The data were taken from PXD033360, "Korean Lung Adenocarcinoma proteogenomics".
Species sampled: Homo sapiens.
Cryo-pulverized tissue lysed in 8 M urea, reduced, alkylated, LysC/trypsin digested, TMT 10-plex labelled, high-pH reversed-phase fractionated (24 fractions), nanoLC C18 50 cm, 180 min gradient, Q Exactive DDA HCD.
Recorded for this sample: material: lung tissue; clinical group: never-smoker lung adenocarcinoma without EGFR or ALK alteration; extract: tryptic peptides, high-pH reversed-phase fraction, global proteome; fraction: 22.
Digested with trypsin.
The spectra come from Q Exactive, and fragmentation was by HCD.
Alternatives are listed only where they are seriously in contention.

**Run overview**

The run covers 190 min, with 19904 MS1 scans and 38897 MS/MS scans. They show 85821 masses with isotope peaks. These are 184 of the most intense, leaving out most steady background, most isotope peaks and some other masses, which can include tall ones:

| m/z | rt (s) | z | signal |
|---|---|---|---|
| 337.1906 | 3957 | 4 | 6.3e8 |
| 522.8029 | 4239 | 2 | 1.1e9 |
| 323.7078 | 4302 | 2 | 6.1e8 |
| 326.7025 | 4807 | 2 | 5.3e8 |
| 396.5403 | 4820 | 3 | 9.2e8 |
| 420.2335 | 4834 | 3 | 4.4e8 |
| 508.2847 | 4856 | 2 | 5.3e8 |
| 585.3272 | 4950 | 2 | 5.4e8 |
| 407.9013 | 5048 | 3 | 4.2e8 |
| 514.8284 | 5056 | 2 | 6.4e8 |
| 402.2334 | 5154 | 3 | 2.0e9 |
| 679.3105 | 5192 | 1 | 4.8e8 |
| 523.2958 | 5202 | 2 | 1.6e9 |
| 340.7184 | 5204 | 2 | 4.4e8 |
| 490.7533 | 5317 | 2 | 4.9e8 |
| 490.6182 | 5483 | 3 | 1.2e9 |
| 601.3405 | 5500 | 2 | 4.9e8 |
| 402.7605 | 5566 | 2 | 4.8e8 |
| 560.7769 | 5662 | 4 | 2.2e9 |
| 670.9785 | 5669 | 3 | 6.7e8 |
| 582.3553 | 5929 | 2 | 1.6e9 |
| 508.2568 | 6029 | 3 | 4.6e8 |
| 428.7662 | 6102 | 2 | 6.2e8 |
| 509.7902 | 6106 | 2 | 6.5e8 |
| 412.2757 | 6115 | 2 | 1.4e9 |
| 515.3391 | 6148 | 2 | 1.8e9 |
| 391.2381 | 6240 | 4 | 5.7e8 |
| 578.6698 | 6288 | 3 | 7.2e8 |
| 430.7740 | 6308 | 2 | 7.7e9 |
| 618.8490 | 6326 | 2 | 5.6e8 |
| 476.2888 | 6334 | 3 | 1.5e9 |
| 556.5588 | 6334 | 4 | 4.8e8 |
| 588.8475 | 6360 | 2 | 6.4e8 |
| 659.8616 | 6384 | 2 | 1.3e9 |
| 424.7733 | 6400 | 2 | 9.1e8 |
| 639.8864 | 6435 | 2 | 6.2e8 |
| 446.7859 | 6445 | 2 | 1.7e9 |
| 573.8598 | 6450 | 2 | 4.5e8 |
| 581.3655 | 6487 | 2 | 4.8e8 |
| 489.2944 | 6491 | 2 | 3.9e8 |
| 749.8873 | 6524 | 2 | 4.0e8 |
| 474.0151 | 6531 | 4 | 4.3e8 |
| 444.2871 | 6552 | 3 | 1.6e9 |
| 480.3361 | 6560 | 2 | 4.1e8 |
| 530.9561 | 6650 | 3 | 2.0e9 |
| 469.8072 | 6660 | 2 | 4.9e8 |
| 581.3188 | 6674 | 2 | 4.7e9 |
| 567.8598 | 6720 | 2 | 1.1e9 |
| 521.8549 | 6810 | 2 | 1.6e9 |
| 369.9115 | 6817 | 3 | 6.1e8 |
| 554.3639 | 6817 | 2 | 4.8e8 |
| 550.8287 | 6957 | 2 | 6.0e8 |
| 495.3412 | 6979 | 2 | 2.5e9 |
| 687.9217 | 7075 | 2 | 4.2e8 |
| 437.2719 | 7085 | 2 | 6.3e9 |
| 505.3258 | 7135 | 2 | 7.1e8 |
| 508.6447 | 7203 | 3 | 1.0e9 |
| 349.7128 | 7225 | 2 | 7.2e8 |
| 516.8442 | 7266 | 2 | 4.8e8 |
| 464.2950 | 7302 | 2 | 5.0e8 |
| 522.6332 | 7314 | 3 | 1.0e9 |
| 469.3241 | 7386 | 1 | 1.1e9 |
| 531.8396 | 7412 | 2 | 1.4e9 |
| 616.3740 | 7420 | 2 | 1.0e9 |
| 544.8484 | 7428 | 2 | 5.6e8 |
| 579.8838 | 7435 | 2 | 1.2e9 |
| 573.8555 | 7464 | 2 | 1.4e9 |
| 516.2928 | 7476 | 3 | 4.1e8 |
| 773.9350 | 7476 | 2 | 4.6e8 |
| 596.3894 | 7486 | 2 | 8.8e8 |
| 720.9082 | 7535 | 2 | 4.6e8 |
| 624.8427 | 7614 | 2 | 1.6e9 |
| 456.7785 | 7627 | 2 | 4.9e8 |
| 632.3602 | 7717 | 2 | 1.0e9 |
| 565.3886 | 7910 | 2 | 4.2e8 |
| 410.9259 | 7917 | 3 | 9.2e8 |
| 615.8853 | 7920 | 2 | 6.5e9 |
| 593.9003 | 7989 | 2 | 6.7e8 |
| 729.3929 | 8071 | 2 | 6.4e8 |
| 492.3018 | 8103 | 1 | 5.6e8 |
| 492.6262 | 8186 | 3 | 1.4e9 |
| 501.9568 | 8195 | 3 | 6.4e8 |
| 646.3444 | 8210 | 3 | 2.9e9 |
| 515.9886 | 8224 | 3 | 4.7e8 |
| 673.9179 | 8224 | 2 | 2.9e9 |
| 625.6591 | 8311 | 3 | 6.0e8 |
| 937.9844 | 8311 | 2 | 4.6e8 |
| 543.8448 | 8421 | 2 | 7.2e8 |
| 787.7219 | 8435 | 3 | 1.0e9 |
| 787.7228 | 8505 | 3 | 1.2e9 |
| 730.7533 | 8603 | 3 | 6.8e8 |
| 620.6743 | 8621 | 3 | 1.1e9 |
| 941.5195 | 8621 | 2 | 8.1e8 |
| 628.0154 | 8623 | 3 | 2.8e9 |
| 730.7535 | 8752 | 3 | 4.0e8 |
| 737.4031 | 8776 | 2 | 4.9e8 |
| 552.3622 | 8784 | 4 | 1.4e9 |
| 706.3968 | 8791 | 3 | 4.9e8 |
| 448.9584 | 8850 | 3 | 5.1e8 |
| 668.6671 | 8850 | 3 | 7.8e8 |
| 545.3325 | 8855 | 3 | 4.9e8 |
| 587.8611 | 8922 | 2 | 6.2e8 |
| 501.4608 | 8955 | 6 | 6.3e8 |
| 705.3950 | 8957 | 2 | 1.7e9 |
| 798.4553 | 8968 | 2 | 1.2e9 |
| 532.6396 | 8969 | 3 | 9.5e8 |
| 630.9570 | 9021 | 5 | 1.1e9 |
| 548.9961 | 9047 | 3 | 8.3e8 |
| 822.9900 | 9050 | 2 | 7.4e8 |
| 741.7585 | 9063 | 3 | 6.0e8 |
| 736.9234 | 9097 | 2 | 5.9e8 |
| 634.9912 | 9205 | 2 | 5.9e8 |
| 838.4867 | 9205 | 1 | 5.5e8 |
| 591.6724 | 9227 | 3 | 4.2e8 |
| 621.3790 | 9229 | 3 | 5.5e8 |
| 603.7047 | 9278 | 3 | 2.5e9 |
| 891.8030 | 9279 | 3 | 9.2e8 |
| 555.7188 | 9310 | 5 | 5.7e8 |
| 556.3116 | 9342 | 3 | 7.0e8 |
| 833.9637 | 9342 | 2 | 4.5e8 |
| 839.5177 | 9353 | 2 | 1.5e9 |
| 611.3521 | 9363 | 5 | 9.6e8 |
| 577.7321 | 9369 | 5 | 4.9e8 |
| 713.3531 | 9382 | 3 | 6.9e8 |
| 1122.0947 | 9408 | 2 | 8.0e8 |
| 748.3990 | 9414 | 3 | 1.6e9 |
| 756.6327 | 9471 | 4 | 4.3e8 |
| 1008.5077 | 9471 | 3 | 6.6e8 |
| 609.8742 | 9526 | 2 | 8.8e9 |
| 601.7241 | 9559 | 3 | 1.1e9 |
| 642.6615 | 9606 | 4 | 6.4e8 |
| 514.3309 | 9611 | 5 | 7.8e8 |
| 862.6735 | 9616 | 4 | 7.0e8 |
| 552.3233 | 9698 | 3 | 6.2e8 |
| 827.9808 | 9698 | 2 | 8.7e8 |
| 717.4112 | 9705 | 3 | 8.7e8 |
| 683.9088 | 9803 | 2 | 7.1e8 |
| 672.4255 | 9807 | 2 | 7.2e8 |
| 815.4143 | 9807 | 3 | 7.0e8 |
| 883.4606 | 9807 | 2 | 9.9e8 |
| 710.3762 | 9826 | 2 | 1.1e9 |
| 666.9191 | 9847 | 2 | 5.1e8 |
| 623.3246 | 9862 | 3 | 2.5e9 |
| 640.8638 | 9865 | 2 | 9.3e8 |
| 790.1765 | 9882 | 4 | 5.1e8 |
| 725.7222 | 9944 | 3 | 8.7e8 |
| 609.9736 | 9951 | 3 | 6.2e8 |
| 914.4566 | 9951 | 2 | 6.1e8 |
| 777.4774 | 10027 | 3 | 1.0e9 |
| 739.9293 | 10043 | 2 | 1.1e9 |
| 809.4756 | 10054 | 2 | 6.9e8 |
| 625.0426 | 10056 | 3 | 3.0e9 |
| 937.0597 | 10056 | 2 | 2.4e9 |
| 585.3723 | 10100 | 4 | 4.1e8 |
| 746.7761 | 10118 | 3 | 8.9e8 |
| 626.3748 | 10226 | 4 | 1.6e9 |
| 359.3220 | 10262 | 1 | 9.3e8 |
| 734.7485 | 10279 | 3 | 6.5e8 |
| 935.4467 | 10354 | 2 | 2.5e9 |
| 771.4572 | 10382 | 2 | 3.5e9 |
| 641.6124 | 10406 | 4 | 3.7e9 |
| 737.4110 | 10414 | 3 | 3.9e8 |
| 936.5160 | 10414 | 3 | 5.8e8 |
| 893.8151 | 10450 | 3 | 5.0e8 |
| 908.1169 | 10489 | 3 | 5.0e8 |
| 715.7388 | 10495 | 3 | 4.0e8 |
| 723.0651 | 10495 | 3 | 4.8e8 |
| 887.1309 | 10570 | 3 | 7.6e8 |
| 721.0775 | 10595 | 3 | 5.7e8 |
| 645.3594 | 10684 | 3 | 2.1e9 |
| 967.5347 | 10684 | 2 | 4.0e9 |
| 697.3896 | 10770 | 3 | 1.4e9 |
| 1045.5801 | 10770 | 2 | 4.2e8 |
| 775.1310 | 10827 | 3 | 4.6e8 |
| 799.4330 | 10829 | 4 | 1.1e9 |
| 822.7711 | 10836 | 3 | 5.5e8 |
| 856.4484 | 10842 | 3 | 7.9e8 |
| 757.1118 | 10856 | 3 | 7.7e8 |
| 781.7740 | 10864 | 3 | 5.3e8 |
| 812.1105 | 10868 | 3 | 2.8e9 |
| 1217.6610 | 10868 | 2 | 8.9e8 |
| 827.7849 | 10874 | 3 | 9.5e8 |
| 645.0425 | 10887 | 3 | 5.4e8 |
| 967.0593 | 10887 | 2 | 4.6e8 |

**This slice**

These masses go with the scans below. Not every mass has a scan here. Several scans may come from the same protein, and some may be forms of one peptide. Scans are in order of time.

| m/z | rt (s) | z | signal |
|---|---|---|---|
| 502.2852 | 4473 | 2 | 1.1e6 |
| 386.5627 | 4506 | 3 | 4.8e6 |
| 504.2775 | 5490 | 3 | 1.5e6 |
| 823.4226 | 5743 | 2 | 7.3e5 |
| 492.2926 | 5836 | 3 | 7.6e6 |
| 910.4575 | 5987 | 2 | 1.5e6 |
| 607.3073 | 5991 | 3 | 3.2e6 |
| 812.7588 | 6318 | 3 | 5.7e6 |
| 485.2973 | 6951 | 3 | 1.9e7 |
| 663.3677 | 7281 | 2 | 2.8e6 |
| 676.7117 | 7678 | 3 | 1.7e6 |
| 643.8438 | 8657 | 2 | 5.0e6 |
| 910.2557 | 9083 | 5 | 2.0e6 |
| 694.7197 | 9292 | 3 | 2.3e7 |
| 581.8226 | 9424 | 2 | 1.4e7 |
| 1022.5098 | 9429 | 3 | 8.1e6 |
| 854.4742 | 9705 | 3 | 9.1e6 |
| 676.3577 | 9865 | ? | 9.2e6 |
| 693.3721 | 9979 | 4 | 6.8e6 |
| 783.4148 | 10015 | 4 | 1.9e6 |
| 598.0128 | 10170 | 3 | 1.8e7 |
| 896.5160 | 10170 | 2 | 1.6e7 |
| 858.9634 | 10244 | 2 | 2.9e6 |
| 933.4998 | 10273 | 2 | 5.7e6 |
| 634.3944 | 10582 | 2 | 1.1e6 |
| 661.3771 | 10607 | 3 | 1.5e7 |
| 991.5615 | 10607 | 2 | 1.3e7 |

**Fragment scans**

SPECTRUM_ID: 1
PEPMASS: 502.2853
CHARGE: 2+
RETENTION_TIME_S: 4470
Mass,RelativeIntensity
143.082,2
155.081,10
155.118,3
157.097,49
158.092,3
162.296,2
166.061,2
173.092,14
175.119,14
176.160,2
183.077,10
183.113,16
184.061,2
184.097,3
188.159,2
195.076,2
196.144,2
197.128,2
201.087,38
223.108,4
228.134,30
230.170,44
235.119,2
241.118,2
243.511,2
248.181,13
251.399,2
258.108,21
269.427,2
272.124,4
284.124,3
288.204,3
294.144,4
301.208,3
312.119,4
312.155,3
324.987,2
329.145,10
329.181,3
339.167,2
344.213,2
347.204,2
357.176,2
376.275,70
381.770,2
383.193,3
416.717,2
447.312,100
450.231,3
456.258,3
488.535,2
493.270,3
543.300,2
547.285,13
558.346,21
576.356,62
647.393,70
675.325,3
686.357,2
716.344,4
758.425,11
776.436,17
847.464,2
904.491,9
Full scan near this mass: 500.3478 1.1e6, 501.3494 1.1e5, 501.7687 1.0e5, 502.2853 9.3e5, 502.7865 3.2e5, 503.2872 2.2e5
What each peak is: 157.097 b2, 173.092 internal-AE-CO, 183.077 internal-AE-H2O, 201.087 internal-AE, 228.134 b3, 230.170 tag ion, 258.108 internal-GAE, 272.124 internal-AEA, 329.145 internal-GAEA, 329.181 a4, 339.167 b4-H2O, 357.176 b4, 376.275 y1, 447.312 y2, 558.346 y3-H2O, 576.356 y3, 647.393 y4, 758.425 y5-H2O, 776.436 y5, 847.464 y6, 904.491 y7
First choice: VGAEAEAK(+229.16)
Assignment confidence: very high

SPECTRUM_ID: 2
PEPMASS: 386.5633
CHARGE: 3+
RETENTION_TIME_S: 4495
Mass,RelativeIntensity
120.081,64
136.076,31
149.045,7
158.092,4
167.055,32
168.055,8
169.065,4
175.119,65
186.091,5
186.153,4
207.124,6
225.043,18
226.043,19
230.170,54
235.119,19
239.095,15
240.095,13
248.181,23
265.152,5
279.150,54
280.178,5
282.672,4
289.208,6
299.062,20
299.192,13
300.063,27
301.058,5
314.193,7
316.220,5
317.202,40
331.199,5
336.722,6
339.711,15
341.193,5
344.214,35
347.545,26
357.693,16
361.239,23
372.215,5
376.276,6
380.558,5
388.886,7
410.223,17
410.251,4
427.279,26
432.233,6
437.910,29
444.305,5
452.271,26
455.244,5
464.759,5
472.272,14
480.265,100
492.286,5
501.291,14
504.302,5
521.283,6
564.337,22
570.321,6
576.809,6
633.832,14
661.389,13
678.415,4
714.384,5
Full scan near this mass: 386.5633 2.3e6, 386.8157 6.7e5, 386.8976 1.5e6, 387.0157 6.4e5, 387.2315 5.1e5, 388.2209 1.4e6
What each peak is: 136.076 imm(Y), 158.092 y1-NH3, 175.119 y1, 230.170 tag ion, 282.672 y4-NH3++, 289.208 a1, 314.193 y2-NH3, 317.202 b1, 331.199 y5-NH3++, 339.711 y5++, 357.693 b4++, 380.558 precursor-H2O+++, 427.279 y3-NH3, 444.305 y3, 452.271 a2, 480.265 b2, 492.286 b6++, 504.302 internal-PHLR, 564.337 y4-NH3, 661.389 y5-NH3, 678.415 y5, 714.384 b4
First choice: (+229.16)-SYPHLRR
Assignment confidence: high

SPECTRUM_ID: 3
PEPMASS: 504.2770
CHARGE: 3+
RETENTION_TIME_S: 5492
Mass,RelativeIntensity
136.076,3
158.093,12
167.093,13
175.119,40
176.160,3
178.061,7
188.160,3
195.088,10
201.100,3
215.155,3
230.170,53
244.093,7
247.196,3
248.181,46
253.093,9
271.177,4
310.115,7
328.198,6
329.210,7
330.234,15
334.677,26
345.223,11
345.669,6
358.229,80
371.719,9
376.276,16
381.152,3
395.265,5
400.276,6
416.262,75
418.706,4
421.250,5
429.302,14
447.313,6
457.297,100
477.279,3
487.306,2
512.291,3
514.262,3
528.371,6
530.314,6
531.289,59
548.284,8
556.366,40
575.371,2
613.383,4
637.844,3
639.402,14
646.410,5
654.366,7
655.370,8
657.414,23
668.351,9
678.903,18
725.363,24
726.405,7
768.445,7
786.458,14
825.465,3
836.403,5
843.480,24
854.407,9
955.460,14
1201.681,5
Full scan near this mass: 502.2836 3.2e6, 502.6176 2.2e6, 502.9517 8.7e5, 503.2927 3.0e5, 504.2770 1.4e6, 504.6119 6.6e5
What each peak is: 158.093 y1-NH3, 167.093 internal-GH-CO, 175.119 y1, 195.088 internal-GH, 230.170 tag ion, 244.093 internal-DAG, 253.093 internal-HD, 271.177 y2-NH3, 310.115 internal-GHD, 328.198 y3-NH3, 330.234 a1, 334.677 y6++, 345.223 y3, 358.229 b1, 381.152 internal-GHDA, 416.262 y4, 418.706 y8-H2O++, 429.302 a2, 457.297 b2, 514.262 y5-NH3, 528.371 a3, 531.289 y5, 548.284 b8++, 556.366 b3, 639.402 b4-H2O, 657.414 b4, 668.351 y6, 725.363 y7, 768.445 b5-H2O, 786.458 b5, 825.465 b6-H2O, 836.403 y8-H2O, 843.480 b6, 854.407 y8, 955.460 y9
First choice: (+229.16)-QVVTEGHDAGLR
Assignment confidence: very high

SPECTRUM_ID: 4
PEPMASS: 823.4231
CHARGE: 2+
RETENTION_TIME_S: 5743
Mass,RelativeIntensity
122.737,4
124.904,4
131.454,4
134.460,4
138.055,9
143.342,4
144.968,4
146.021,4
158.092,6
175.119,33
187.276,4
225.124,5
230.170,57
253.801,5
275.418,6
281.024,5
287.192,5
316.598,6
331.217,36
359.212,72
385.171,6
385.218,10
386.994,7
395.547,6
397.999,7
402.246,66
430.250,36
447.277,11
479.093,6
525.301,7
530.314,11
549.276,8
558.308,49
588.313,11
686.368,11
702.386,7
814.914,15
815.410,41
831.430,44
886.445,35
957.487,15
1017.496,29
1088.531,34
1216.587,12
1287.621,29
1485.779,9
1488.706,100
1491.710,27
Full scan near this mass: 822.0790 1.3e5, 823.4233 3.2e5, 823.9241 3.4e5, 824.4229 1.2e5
What each peak is: 158.092 y1-NH3, 175.119 y1, 230.170 tag ion, 331.217 a1, 359.212 b1, 385.218 y4-NH3, 402.246 y4, 430.250 b2, 530.314 a3, 558.308 b3, 588.313 y6, 686.368 b5, 814.914 precursor-NH3++, 815.410 b6, 831.430 y9, 886.445 b7, 957.487 b8, 1017.496 y11, 1088.531 y12, 1216.587 y13, 1287.621 y14
First choice: (+229.16)-EAQAGEAATGEGGLR
Assignment confidence: very high

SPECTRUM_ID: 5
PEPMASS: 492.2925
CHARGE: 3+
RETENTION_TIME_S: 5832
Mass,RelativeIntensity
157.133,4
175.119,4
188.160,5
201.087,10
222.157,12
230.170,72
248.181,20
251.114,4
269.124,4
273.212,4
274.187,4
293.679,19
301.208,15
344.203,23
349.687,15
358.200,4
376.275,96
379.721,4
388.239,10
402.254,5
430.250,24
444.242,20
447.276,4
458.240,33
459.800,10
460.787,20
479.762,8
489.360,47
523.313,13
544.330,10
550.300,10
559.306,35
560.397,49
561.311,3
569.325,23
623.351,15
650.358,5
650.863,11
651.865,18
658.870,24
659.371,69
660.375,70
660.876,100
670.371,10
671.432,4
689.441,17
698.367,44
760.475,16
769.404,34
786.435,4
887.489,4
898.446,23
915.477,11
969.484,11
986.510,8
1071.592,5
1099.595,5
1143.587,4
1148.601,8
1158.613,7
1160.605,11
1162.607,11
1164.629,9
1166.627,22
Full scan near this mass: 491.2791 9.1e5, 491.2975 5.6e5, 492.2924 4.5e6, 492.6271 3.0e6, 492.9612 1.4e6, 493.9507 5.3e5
What each peak is: 201.087 internal-EA, 230.170 tag ion, 273.212 a1, 293.679 b3++, 301.208 b1, 349.687 b4-NH3++, 358.200 b4++, 376.275 y1, 402.254 a2, 430.250 b2, 458.240 b6++, 489.360 y2, 523.313 y7++, 550.300 b8++, 560.397 y3, 569.325 b3-NH3, 671.432 y4-H2O, 689.441 y4, 698.367 b4-NH3, 760.475 y5, 769.404 b5-NH3, 786.435 b5, 898.446 b6-NH3, 915.477 b6, 969.484 b7-NH3, 986.510 b7, 1071.592 a8, 1099.595 b8
First choice: (+229.16)-AEREAEALK(+229.16)
Assignment confidence: very high

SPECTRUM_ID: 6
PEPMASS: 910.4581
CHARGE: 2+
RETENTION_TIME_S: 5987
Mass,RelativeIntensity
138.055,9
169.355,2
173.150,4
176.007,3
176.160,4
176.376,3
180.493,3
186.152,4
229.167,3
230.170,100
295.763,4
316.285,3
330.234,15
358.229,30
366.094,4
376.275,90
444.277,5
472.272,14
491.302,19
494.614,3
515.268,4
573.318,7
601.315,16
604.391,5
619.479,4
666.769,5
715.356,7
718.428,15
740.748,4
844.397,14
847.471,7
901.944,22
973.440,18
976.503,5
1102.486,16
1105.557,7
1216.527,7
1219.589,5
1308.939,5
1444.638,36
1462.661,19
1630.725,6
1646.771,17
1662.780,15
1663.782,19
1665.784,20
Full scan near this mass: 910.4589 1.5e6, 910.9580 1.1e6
What each peak is: 230.170 tag ion, 330.234 a1, 358.229 b1, 376.275 y1, 444.277 a2, 472.272 b2, 491.302 y2, 573.318 a3, 601.315 b3, 604.391 y3, 715.356 b4, 718.428 y4, 844.397 b5, 847.471 y5, 901.944 precursor-NH3++, 973.440 b6, 1102.486 b7, 1105.557 y7, 1216.527 b8, 1219.589 y8, 1444.638 b10
First choice: (+229.16)-QNENEEENLDK(+229.16)
Assignment confidence: very high

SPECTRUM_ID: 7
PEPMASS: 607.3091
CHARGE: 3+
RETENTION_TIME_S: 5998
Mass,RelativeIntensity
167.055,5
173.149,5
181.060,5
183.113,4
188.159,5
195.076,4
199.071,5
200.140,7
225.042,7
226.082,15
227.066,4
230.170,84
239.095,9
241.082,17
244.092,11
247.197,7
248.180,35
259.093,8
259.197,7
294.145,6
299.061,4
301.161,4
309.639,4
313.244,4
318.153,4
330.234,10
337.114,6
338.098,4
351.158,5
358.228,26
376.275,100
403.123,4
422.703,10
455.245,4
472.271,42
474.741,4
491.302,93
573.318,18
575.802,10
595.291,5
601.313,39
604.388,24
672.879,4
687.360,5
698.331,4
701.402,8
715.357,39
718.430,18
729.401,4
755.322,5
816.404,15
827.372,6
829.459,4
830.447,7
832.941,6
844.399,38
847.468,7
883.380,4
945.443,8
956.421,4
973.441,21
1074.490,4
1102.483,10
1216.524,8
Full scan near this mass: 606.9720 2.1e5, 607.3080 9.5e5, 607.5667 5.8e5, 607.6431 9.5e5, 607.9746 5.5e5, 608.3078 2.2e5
Same neutral mass as scan 6, at another charge and at about the same time. Recurring here: scan 6's b6, b7, b8, y1, y2, y3, y4 and y5.
What each peak is: 226.082 internal-NE-H2O, 230.170 tag ion, 241.082 internal-EE-H2O, 244.092 internal-NE, 259.093 internal-EE, 330.234 a1, 358.228 b1, 376.275 y1, 455.245 b2-NH3, 472.271 b2, 491.302 y2, 573.318 a3, 601.313 b3, 604.388 y3, 687.360 a4, 698.331 b4-NH3, 701.402 y4-NH3, 715.357 b4, 718.430 y4, 816.404 a5, 827.372 b5-NH3, 829.459 y5-H2O, 830.447 y5-NH3, 844.399 b5, 847.468 y5, 945.443 a6, 956.421 b6-NH3, 973.441 b6, 1074.490 a7, 1102.483 b7, 1216.524 b8
First choice: (+229.16)-QNENEEENLDK(+229.16)
Assignment confidence: very high

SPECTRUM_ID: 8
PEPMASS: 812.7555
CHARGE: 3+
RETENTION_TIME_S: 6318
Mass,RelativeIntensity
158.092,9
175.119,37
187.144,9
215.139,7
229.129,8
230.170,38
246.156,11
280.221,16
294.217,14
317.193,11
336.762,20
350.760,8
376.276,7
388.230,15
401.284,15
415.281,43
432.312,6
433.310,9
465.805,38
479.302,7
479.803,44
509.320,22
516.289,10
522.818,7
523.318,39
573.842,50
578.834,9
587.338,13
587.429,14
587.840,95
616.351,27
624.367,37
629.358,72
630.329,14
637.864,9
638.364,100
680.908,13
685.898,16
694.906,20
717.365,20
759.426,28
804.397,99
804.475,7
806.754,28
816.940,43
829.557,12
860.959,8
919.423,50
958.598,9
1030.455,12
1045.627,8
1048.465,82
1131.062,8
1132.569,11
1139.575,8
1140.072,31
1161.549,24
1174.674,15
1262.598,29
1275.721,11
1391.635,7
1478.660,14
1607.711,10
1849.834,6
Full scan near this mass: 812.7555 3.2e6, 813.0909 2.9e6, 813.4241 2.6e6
What each peak is: 158.092 y1-NH3, 175.119 y1, 187.144 internal-TI-CO, 215.139 internal-TI, 229.129 y2-NH3, 230.170 tag ion, 246.156 y2, 294.217 b1++, 317.193 y3, 350.760 b2++, 388.230 y4, 415.281 b3++, 479.803 b4++, 516.289 y5, 523.318 b5++, 578.834 b6-H2O++, 587.429 b1, 587.840 b6++, 629.358 b7-H2O++, 630.329 y6, 638.364 b7++, 685.898 b8-H2O++, 694.906 b8++, 717.365 y7, 759.426 b9++, 804.397 y8, 806.754 precursor-H2O+++, 816.940 b10++, 829.557 b3, 919.423 y9, 958.598 b4, 1030.455 y10-H2O, 1045.627 b5, 1048.465 y10, 1161.549 y11, 1174.674 b6, 1262.598 y12, 1275.721 b7, 1391.635 y13, 1478.660 y14, 1607.711 y15, 1849.834 y17
First choice: (+229.16)-K(+229.16)IEESETIEDSSNQAAAR
Assignment confidence: very high

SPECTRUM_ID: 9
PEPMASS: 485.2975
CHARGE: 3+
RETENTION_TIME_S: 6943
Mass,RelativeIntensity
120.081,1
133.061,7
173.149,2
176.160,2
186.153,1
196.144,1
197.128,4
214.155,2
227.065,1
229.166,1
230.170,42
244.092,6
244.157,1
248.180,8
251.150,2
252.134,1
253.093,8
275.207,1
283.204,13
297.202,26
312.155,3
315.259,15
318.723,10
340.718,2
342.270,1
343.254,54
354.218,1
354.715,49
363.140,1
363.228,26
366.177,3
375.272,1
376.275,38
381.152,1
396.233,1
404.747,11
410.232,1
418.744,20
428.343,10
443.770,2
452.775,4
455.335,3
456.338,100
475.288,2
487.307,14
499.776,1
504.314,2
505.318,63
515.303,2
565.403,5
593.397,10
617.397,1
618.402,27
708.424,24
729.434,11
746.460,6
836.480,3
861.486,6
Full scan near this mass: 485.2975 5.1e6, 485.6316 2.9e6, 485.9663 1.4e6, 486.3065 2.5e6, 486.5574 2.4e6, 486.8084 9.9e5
What each peak is: 230.170 tag ion, 244.092 internal-DQ, 244.157 y2-H2O++, 251.150 internal-LH, 253.093 internal-HD, 297.202 b3++, 315.259 a1, 343.254 b1, 354.715 b4++, 366.177 internal-LHD, 376.275 y1, 381.152 internal-HDQ, 410.232 b5-NH3++, 418.744 b5++, 428.343 a2, 456.338 b2, 475.288 b6++, 487.307 y2-H2O, 499.776 y6++, 505.318 y2, 565.403 a3, 593.397 b3, 618.402 y3, 708.424 b4, 729.434 y4-NH3, 746.460 y4, 836.480 b5, 861.486 y5
First choice: (+229.16)-LLHDQIEK(+229.16)
Assignment confidence: very high

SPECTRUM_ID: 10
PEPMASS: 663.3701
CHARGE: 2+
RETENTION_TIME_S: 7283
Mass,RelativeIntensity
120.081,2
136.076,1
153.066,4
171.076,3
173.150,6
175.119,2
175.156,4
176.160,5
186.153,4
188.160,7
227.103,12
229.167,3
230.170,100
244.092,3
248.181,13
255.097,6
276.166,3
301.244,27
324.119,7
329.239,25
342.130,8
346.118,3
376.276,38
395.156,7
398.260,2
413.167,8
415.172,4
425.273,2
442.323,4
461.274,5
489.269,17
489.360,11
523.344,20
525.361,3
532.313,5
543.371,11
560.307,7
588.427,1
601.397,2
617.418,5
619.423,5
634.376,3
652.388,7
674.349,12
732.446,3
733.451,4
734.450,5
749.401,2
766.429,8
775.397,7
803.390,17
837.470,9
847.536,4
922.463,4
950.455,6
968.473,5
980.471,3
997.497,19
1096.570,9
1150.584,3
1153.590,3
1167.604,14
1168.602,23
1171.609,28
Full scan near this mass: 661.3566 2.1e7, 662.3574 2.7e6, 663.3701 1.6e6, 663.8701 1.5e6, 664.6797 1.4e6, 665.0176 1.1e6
What each peak is: 120.081 imm(F), 230.170 tag ion, 301.244 a1, 329.239 b1, 346.118 internal-C(+57.02)AN, 376.276 y1, 461.274 a2, 489.269 b2, 523.344 y2, 532.313 a3, 560.307 b3, 634.376 y3-H2O, 652.388 y3, 674.349 b4, 749.401 y4-NH3, 766.429 y4, 775.397 a5, 803.390 b5, 837.470 y5, 922.463 a6, 950.455 b6, 980.471 y6-NH3, 997.497 y6
First choice: (+229.16)-VC(+57.02)ANEFK(+229.16)
Assignment confidence: very high

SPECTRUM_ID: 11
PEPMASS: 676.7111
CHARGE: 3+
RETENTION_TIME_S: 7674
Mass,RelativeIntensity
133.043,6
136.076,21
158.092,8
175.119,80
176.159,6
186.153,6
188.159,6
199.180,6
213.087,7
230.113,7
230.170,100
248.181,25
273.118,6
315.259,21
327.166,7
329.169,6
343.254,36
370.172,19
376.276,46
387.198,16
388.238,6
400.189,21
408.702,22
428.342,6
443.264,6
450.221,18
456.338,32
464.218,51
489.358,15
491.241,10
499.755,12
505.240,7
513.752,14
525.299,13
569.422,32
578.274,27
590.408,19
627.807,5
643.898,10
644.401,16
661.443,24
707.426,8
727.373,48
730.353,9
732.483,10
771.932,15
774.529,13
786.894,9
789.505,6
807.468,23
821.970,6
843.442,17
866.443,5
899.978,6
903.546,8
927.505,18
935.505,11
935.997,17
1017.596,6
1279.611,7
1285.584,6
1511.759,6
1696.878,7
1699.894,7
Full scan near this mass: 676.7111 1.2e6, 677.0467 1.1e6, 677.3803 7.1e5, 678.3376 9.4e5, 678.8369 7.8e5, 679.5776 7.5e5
What each peak is: 133.043 imm(C(cam)), 230.170 tag ion, 376.276 y1, 388.238 b2, 400.189 b5++, 464.218 b6++, 489.358 y2, 505.240 b7-NH3++, 513.752 b7++, 525.299 b3, 578.274 b8++, 590.408 y3, 627.807 b9++, 661.443 y4, 774.529 y5
First choice: (+229.16)-GTHC(+57.02)NQVEVIATLK(+229.16)
Assignment confidence: high

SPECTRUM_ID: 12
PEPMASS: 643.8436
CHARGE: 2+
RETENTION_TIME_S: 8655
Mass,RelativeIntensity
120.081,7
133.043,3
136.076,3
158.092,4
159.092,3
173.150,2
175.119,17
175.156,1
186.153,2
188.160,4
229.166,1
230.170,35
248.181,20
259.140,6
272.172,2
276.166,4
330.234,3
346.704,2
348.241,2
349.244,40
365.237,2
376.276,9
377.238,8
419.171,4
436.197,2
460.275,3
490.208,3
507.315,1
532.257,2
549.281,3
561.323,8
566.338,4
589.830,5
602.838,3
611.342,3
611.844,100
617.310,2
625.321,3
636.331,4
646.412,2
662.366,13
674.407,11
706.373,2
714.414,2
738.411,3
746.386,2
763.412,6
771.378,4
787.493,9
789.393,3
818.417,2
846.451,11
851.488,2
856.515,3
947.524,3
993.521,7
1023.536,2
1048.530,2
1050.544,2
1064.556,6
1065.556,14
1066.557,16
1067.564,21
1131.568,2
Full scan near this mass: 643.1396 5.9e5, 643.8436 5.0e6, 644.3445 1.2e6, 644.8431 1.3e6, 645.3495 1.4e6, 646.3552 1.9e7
What each peak is: 120.081 imm(F), 133.043 imm(C(cam)), 158.092 y1-NH3, 175.119 y1, 230.170 tag ion, 259.140 y2-NH3, 276.166 y2, 349.244 a1, 377.238 b1, 419.171 y3-NH3, 436.197 y3, 460.275 b2-CH4SO, 532.257 y4-NH3, 549.281 y4, 561.323 b3-CH4SO, 611.844 precursor-CH4SO++, 625.321 b3, 662.366 y5, 674.407 b4-CH4SO, 738.411 b4, 746.386 y6-NH3, 763.412 y6, 787.493 b5-CH4SO, 846.451 y7-CH4SO, 851.488 b5, 947.524 b6-CH4SO
First choice: (+229.16)-FM(+15.99)TILC(+57.02)TR
Assignment confidence: very high

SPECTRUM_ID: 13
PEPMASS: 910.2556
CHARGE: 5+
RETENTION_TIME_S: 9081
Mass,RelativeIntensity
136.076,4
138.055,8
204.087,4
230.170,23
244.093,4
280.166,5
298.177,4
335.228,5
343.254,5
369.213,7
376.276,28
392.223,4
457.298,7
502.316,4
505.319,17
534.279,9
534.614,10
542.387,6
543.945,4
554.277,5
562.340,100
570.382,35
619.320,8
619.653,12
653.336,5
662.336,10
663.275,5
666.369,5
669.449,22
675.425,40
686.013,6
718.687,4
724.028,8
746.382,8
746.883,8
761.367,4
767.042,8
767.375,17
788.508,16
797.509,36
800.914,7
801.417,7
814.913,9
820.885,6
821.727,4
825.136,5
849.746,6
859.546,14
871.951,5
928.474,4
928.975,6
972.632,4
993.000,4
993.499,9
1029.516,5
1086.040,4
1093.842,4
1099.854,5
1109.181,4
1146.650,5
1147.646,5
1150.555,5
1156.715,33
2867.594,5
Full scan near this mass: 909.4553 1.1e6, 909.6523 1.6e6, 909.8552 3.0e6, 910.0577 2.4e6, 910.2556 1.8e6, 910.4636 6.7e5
What each peak is: 136.076 imm(Y), 230.170 tag ion, 244.093 internal-NE, 280.166 internal-PSL-H2O, 298.177 internal-PSL, 343.254 b1, 369.213 internal-PSLA, 376.276 y1, 457.298 b3, 505.319 y2, 542.387 a4, 562.340 y3, 570.382 b4, 619.320 b15+++, 619.653 b15+++ isotope, 662.336 b16+++, 666.369 b11++, 669.449 b5, 675.425 y4, 686.013 b17+++, 724.028 b18+++, 746.382 b12++, 746.883 b12++ isotope, 767.042 b19+++, 767.375 b19+++ isotope, 788.508 y5, 797.509 b6, 814.913 b13++, 859.546 y6, 928.474 b15++, 928.975 b15++ isotope, 972.632 y7, 993.000 b16++, 993.499 b16++ isotope, 1146.650 b9, 1147.646 b9 isotope, 1156.715 y9
First choice: (+229.16)-LGGLVQPHDGQC(+57.02)HLNEANEYTASNQM(+15.99)DYPSLALLGEK(+229.16) with an M+3 precursor
Assignment confidence: low
Could also be: (+229.16)-LGGLVQPHDGQC(+57.02)HLNEAN(+0.98)EYTASNQM(+15.99)DYPSLALLGEK(+229.16) with an M+2 precursor, very low; (+229.16)-LGGLVQPHDGQC(+57.02)HLN(+0.98)EANEYTASNQM(+15.99)DYPSLALLGEK(+229.16) with an M+2 precursor, very low

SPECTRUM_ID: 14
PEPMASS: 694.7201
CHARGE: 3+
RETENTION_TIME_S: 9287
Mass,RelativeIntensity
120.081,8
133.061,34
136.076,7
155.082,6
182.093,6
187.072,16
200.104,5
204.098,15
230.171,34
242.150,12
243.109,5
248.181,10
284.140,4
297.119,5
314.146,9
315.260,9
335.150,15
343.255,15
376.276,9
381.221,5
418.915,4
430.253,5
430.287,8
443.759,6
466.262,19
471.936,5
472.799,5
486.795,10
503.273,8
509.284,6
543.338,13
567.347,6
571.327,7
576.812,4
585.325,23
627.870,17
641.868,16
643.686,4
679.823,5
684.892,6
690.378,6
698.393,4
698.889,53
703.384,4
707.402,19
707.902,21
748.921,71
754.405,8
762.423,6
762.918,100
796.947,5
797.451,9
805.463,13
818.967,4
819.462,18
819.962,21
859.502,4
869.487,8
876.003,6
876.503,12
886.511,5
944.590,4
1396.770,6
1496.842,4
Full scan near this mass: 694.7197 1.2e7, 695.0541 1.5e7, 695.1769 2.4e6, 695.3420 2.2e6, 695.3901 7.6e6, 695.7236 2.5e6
What each peak is: 133.061 y1, 136.076 imm(Y), 187.072 y2-NH3, 200.104 internal-QA, 204.098 y2, 230.171 tag ion, 242.150 internal-QI, 243.109 internal-NQ, 284.140 internal-PW, 314.146 y3-H2O, 315.260 a1, 343.255 b1, 430.287 b2, 443.759 b5++, 567.347 b3, 576.812 b7-NH3++, 585.325 b7++, 641.868 b8++, 690.378 b9-NH3++, 698.889 b9++, 754.405 b10-NH3++, 762.918 b10++, 819.462 b11++, 819.962 b11++ isotope, 869.487 b5-NH3, 876.003 b12++, 876.503 b12++ isotope, 886.511 b5, 1396.770 b9
First choice: (+229.16)-ISHYRPWINQILQAN
Assignment confidence: very high

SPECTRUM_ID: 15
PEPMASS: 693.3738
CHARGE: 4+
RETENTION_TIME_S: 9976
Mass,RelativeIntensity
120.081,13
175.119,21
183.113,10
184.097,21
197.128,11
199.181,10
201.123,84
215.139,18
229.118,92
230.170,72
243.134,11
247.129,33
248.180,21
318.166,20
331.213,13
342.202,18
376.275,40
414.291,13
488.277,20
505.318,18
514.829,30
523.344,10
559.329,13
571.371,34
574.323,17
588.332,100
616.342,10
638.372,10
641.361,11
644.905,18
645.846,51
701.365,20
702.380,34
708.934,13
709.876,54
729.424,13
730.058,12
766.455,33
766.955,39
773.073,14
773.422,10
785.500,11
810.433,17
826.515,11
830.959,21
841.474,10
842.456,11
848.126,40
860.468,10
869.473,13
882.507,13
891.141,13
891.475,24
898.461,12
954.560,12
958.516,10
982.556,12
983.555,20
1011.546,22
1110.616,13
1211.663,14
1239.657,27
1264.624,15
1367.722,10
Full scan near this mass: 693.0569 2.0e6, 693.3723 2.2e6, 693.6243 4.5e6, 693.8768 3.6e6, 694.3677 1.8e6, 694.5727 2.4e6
What each peak is: 201.123 a2, 215.139 internal-EL-CO, 229.118 b2, 230.170 tag ion, 243.134 internal-EL, 331.213 y3++, 342.202 b3, 376.275 y1, 488.277 y6++, 505.318 y2, 588.332 y8++, 645.846 y9++, 701.365 y10-NH3++, 709.876 y10++, 810.433 y18+++, 841.474 a7, 848.126 y19+++, 869.473 b7, 891.141 y20+++, 891.475 y20+++ isotope, 954.560 a8, 958.516 y6-NH3, 982.556 b8, 1110.616 b9, 1211.663 a10, 1239.657 b10
First choice: VELLERELQELQDSLNAEREK(+229.16)
Assignment confidence: very high

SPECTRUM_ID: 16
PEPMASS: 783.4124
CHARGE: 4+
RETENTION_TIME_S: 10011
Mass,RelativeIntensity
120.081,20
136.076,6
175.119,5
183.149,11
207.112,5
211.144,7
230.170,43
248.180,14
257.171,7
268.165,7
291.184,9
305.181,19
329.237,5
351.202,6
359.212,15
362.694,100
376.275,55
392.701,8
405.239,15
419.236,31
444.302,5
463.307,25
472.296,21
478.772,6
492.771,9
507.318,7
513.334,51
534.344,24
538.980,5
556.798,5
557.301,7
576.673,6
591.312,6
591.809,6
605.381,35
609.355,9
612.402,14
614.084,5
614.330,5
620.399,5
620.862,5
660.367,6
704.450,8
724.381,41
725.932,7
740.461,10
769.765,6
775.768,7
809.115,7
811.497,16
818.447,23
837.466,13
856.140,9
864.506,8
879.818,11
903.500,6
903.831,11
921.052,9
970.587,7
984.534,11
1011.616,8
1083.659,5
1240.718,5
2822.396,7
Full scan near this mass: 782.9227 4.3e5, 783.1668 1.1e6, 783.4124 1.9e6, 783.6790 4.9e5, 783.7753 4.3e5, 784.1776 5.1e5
What each peak is: 120.081 imm(F), 183.149 internal-PL-CO, 211.144 internal-PL, 230.170 tag ion, 257.171 y2++, 268.165 internal-PLG, 305.181 b3++, 359.212 b1, 362.694 b4++, 376.275 y1, 419.236 b5++, 444.302 a2, 472.296 b2, 492.771 b6++, 513.334 y2, 556.798 b7++, 557.301 b7++ isotope, 591.312 b8-H2O++, 591.809 b8-H2O++ isotope, 609.355 b3, 612.402 y3, 620.862 y10++, 724.381 b4, 725.932 y12++, 740.461 y4, 811.497 y5, 837.466 b5, 984.534 b6, 1011.616 y7, 1240.718 y10
First choice: (+229.16)-EIHDLFQSFDDTPLGTASLAQVHK(+229.16) with an M+3 precursor
Assignment confidence: low
Could also be: (+229.16)-EIHDLFQ(+0.98)SFDDTPLGTASLAQVHK(+229.16) with an M+2 precursor, very low

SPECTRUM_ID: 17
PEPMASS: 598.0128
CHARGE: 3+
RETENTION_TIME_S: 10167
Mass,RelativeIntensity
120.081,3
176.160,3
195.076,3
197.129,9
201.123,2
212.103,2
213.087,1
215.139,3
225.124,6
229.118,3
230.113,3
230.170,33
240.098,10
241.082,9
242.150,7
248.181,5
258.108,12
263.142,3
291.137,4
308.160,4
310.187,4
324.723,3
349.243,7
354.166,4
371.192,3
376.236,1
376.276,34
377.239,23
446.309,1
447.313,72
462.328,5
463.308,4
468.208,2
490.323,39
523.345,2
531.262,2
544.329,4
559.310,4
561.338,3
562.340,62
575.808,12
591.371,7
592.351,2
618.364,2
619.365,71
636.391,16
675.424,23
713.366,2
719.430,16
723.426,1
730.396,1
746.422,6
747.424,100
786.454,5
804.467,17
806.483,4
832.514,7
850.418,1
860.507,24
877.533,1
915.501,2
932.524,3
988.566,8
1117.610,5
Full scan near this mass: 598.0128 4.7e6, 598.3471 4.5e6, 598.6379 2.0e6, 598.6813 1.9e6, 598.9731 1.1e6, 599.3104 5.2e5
What each peak is: 120.081 imm(F), 201.123 internal-LD-CO, 229.118 internal-LD, 230.113 internal-EQ-CO, 230.170 tag ion, 240.098 internal-EQ-H2O, 242.150 internal-QL, 258.108 internal-EQ, 349.243 a1, 371.192 internal-LEQ, 376.276 y1, 377.239 b1, 447.313 y2, 462.328 a2, 490.323 b2, 544.329 y3-H2O, 562.340 y3, 591.371 a3, 619.365 b3, 675.424 y4, 719.430 a4, 730.396 b4-NH3, 747.424 b4, 786.454 y5-H2O, 804.467 y5, 832.514 a5, 860.507 b5, 915.501 y6-NH3, 932.524 y6, 988.566 b6, 1117.610 b7
First choice: (+229.16)-FLEQLQELDAK(+229.16)
Assignment confidence: very high

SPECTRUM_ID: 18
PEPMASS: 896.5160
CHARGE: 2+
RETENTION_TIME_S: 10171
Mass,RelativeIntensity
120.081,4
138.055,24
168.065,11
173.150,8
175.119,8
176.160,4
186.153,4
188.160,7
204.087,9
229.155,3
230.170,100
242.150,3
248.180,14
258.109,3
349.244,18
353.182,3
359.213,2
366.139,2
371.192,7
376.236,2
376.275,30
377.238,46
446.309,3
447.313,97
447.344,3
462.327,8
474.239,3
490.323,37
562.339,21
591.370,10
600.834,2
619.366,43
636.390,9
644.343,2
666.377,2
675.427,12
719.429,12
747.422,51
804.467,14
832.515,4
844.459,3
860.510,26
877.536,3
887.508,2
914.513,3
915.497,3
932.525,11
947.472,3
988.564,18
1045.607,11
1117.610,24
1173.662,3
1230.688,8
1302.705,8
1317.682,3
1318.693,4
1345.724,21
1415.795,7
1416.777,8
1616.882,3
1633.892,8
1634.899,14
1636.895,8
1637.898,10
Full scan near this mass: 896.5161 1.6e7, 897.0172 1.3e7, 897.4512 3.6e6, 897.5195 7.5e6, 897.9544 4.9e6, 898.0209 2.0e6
Same neutral mass as scan 17, at another charge and at about the same time. The peaks in common include that scan's b6, b7, y1, y2, y3, y4, y5 and y6.
What each peak is: 120.081 imm(F), 230.170 tag ion, 242.150 internal-QL, 258.109 internal-EQ, 349.244 a1, 353.182 internal-LEQ-H2O, 371.192 internal-LEQ, 376.275 y1, 377.238 b1, 447.313 y2, 462.327 a2, 490.323 b2, 562.339 y3, 591.370 a3, 619.366 b3, 675.427 y4, 719.429 a4, 747.422 b4, 804.467 y5, 832.515 a5, 860.510 b5, 887.508 precursor-H2O++, 914.513 y6-H2O, 915.497 y6-NH3, 932.525 y6, 988.564 b6, 1045.607 y7, 1117.610 b7, 1173.662 y8, 1230.688 b8, 1302.705 y9, 1345.724 b9, 1415.795 y10
First choice: (+229.16)-FLEQLQELDAK(+229.16)
Assignment confidence: very high

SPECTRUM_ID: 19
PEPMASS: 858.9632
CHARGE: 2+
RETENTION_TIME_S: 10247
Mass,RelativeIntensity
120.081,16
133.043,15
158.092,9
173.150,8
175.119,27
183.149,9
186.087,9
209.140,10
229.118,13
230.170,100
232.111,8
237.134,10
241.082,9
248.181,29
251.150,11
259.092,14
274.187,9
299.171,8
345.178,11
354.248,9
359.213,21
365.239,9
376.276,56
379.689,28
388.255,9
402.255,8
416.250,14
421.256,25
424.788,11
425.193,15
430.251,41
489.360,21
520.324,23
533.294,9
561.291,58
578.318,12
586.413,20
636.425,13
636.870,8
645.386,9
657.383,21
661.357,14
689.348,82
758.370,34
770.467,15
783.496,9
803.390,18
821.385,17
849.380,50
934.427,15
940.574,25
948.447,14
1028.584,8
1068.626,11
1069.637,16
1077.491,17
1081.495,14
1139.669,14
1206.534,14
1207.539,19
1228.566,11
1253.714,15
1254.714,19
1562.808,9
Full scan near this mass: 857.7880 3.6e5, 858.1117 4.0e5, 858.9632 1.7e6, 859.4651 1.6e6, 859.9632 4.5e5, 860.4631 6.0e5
What each peak is: 120.081 imm(F), 230.170 tag ion, 376.276 y1, 388.255 a1, 416.250 b1, 489.360 y2, 636.425 y3, 689.348 b4, 783.496 y4, 803.390 b5, 934.427 b6, 1028.584 y6, 1081.495 b7, 1228.566 b8
First choice: (+229.16)-WTGDNMFFIK(+229.16)
Assignment confidence: very high

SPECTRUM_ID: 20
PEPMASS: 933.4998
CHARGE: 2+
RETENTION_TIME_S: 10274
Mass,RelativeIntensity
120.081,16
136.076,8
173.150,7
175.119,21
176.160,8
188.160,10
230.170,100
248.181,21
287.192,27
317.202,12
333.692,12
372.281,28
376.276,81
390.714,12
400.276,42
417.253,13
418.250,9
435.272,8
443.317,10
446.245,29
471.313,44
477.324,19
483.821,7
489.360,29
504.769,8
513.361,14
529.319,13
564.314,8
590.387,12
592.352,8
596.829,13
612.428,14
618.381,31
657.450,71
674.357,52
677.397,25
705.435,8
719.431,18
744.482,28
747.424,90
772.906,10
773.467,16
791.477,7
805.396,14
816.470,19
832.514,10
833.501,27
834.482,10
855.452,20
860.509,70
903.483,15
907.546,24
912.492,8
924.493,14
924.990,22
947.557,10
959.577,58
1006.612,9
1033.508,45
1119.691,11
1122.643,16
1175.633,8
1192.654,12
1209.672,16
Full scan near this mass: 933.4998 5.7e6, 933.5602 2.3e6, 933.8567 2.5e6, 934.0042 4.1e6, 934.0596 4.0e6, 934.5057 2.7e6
What each peak is: 120.081 imm(F), 175.119 y1, 230.170 tag ion, 317.202 b1, 417.253 y6++, 418.250 a2, 435.272 y3, 446.245 b2, 564.314 y4, 596.829 y9++, 674.357 b4, 772.906 b11++, 805.396 b5, 816.470 y6-NH3, 833.501 y6, 924.493 precursor-H2O++, 924.990 precursor-NH3++, 1033.508 b7, 1175.633 y9-NH3, 1192.654 y9
First choice: (+229.16)-SELDMLDIREIFR
Assignment confidence: very high
Likely interfering peptide: (+229.16)-GLAFELVYSPAIK(+229.16), 2+, precursor 933.56. Ions: 376.276 y1, 400.276 b2, 471.313 b3, 489.360 y2, 618.381 b4, 657.450 y4, 744.482 y5, 747.424 b5, 860.509 b6, 907.546 y6, 959.577 b7, 1006.612 y7, 1119.691 y8, 1122.643 b8, 1209.672 b9

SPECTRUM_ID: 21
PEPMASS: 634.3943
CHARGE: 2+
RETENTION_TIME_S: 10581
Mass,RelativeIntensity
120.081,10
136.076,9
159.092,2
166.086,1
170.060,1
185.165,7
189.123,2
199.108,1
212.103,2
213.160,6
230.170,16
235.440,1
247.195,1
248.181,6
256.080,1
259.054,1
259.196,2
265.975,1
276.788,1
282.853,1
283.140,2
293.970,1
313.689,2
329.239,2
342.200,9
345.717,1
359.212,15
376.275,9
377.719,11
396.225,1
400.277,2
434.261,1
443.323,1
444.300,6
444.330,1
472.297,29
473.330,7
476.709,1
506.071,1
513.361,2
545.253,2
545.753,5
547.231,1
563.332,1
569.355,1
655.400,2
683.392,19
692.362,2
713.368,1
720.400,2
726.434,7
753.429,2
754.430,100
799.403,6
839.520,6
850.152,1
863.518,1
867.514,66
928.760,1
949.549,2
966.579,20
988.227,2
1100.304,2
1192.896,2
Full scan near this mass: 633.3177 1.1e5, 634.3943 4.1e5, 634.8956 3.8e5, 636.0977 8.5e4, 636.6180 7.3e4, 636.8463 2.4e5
What each peak is: 185.165 internal-LV-CO, 189.123 y2, 212.103 internal-PGG, 213.160 internal-LV, 230.170 tag ion, 283.140 internal-PGGA, 359.212 b1, 396.225 internal-PGGAL, 444.300 a2, 472.297 b2, 569.355 b3, 655.400 a5, 683.392 b5, 726.434 a6, 754.430 b6, 839.520 a7, 867.514 b7, 966.579 b8
First choice: (+229.16)-EIPGGALVLVA
Assignment confidence: very high

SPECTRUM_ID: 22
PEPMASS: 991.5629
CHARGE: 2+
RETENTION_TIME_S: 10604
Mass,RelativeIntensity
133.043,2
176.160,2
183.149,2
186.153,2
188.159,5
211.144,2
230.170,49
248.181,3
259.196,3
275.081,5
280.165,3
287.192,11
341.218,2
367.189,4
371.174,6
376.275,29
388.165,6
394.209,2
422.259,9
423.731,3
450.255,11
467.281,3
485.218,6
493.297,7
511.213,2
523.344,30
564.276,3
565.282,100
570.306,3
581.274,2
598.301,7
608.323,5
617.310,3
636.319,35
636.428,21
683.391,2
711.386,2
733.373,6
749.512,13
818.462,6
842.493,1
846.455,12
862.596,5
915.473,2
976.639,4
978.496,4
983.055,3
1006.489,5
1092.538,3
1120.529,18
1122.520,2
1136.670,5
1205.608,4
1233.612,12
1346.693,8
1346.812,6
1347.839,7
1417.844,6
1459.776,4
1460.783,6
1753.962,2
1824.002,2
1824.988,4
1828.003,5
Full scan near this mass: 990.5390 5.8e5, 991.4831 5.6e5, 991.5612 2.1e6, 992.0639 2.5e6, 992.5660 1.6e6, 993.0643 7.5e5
What each peak is: 133.043 imm(C(cam)), 183.149 internal-PL-CO, 211.144 internal-PL, 230.170 tag ion, 259.196 a1, 275.081 internal-C(+57.02)N, 287.192 b1, 341.218 internal-NLL, 371.174 internal-PLC(+57.02), 376.275 y1, 388.165 internal-LC(+57.02)N, 422.259 a2, 450.255 b2, 485.218 internal-PLC(+57.02)N, 523.344 y2, 565.282 b3, 598.301 internal-PLC(+57.02)NL, 608.323 a4, 636.319 b4, 636.428 y3, 711.386 internal-PLC(+57.02)NLL, 733.373 b5, 749.512 y4, 818.462 a6, 846.455 b6, 862.596 y5, 976.639 y6, 978.496 a7, 983.055 precursor-NH3++, 1006.489 b7, 1092.538 a8, 1120.529 b8, 1136.670 y7, 1233.612 b9, 1346.693 b10, 1346.812 y9, 1417.844 y10, 1459.776 b11, 1460.783 b11 isotope
First choice: (+229.16)-GYDAPLC(+57.02)NLLLFK(+229.16)
Assignment confidence: very high

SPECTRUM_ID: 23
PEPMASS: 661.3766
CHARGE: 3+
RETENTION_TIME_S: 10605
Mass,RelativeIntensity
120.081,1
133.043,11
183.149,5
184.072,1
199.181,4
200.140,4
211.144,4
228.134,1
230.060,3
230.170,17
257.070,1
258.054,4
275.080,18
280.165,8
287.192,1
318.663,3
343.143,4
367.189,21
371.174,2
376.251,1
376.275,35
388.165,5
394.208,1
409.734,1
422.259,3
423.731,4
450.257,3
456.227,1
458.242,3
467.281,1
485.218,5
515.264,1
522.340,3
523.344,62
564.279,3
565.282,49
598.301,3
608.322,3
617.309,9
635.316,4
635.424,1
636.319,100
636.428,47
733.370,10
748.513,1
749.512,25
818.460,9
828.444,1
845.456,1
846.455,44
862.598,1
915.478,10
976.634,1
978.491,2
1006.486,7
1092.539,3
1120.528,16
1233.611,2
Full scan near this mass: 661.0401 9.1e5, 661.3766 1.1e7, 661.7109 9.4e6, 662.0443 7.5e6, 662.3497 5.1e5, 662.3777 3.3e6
The same neutral mass as scan 22, at another charge and at about the same time. Recurring here: that scan's b8, b9, y1, y2, y3, y4, y5 and y6.
What each peak is: 120.081 imm(F), 133.043 imm(C(cam)), 183.149 internal-PL-CO, 200.140 internal-NL-CO, 211.144 internal-PL, 228.134 internal-NL, 230.170 tag ion, 275.080 internal-C(+57.02)N, 287.192 b1, 371.174 internal-PLC(+57.02), 376.275 y1, 388.165 internal-LC(+57.02)N, 422.259 a2, 450.257 b2, 485.218 internal-PLC(+57.02)N, 523.344 y2, 565.282 b3, 598.301 internal-PLC(+57.02)NL, 608.322 a4, 636.319 b4, 636.428 y3, 733.370 b5, 749.512 y4, 818.460 a6, 828.444 b6-H2O, 846.455 b6, 862.598 y5, 976.634 y6, 978.491 a7, 1006.486 b7, 1092.539 a8, 1120.528 b8, 1233.611 b9
First choice: (+229.16)-GYDAPLC(+57.02)NLLLFK(+229.16)
Assignment confidence: very high

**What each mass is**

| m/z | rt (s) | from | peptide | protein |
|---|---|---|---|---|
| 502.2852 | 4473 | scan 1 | VGAEAEAK(+229.16) | PRX |
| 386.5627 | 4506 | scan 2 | (+229.16)-SYPHLRR | ANXA6 |
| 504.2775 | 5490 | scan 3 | (+229.16)-QVVTEGHDAGLR | PRX |
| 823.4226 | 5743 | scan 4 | (+229.16)-EAQAGEAATGEGGLR | PRX |
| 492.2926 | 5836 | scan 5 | (+229.16)-AEREAEALK(+229.16) | DDX23 |
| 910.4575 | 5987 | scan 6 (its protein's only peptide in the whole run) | (+229.16)-QNENEEENLDK(+229.16) | DDX24 (rests on one peptide) |
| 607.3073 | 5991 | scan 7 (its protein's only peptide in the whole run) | (+229.16)-QNENEEENLDK(+229.16) | DDX24 (rests on one peptide) |
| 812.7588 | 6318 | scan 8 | (+229.16)-K(+229.16)IEESETIEDSSNQAAAR | OXR1 (or a close relative) |
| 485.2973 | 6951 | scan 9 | (+229.16)-LLHDQIEK(+229.16) | TPR |
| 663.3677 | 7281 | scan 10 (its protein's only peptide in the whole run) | (+229.16)-VC(+57.02)ANEFK(+229.16) | GTF3C1 (rests on one peptide) |
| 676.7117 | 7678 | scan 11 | (+229.16)-GTHC(+57.02)NQVEVIATLK(+229.16) | PPBP |
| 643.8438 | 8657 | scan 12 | (+229.16)-FM(+15.99)TILC(+57.02)TR | ANXA6 |
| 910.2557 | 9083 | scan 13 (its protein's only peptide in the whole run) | (+229.16)-LGGLVQPHDGQC(+57.02)HLNEANEYTASNQM(+15.99)DYPSLALLGEK(+229.16) with an M+3 precursor (uncertain) | ITGB5 (rests on one peptide) |
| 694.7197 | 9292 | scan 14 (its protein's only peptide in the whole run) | (+229.16)-ISHYRPWINQILQAN | CMA1 (rests on one peptide) |
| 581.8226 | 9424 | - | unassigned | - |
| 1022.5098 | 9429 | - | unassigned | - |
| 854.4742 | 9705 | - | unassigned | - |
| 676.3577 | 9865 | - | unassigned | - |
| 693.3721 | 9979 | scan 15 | VELLERELQELQDSLNAEREK(+229.16) | TPR |
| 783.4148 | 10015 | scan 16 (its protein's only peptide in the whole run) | (+229.16)-EIHDLFQSFDDTPLGTASLAQVHK(+229.16) with an M+3 precursor (uncertain) | ADCK1 (rests on one peptide) |
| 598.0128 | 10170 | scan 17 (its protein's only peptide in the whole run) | (+229.16)-FLEQLQELDAK(+229.16) | VPS52 (rests on one peptide) |
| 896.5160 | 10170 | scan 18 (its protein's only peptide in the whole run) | (+229.16)-FLEQLQELDAK(+229.16) | VPS52 (rests on one peptide) |
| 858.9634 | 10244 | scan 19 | (+229.16)-WTGDNMFFIK(+229.16) | OXR1 (or a close relative) |
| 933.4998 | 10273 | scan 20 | (+229.16)-SELDMLDIREIFR | ANXA6 |
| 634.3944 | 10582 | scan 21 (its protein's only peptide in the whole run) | (+229.16)-EIPGGALVLVA | FAM3D (rests on one peptide) |
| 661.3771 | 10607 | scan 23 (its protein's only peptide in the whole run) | (+229.16)-GYDAPLC(+57.02)NLLLFK(+229.16) | ACSL4 (rests on one peptide) |
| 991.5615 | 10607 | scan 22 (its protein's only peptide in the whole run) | (+229.16)-GYDAPLC(+57.02)NLLLFK(+229.16) | ACSL4 (rests on one peptide) |

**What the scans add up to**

- Scans 1, 3 and 4: 3 peptides of Periaxin (PRX, Q9BXM0). These scans cover residues 971-978, 1133-1144 and 1230-1244 of its 1461 residues.
- Scans 2, 12 and 20: 3 peptides of Annexin A6 (ANXA6, P08133). These scans cover residues 282-294 and 547-561 of its 673 residues.
- Scans 8 and 19: 2 peptides of Isoform 2 of Oxidation resistance protein 1 (OXR1, Q8N573-2). These scans cover residues 625-642 and 774-783 of its 839 residues. Each could also come from a close relative.
- Scans 9 and 15: 2 peptides of Nucleoprotein TPR (TPR, P12270). These scans cover residues 1158-1165 and 1228-1248 of its 2363 residues.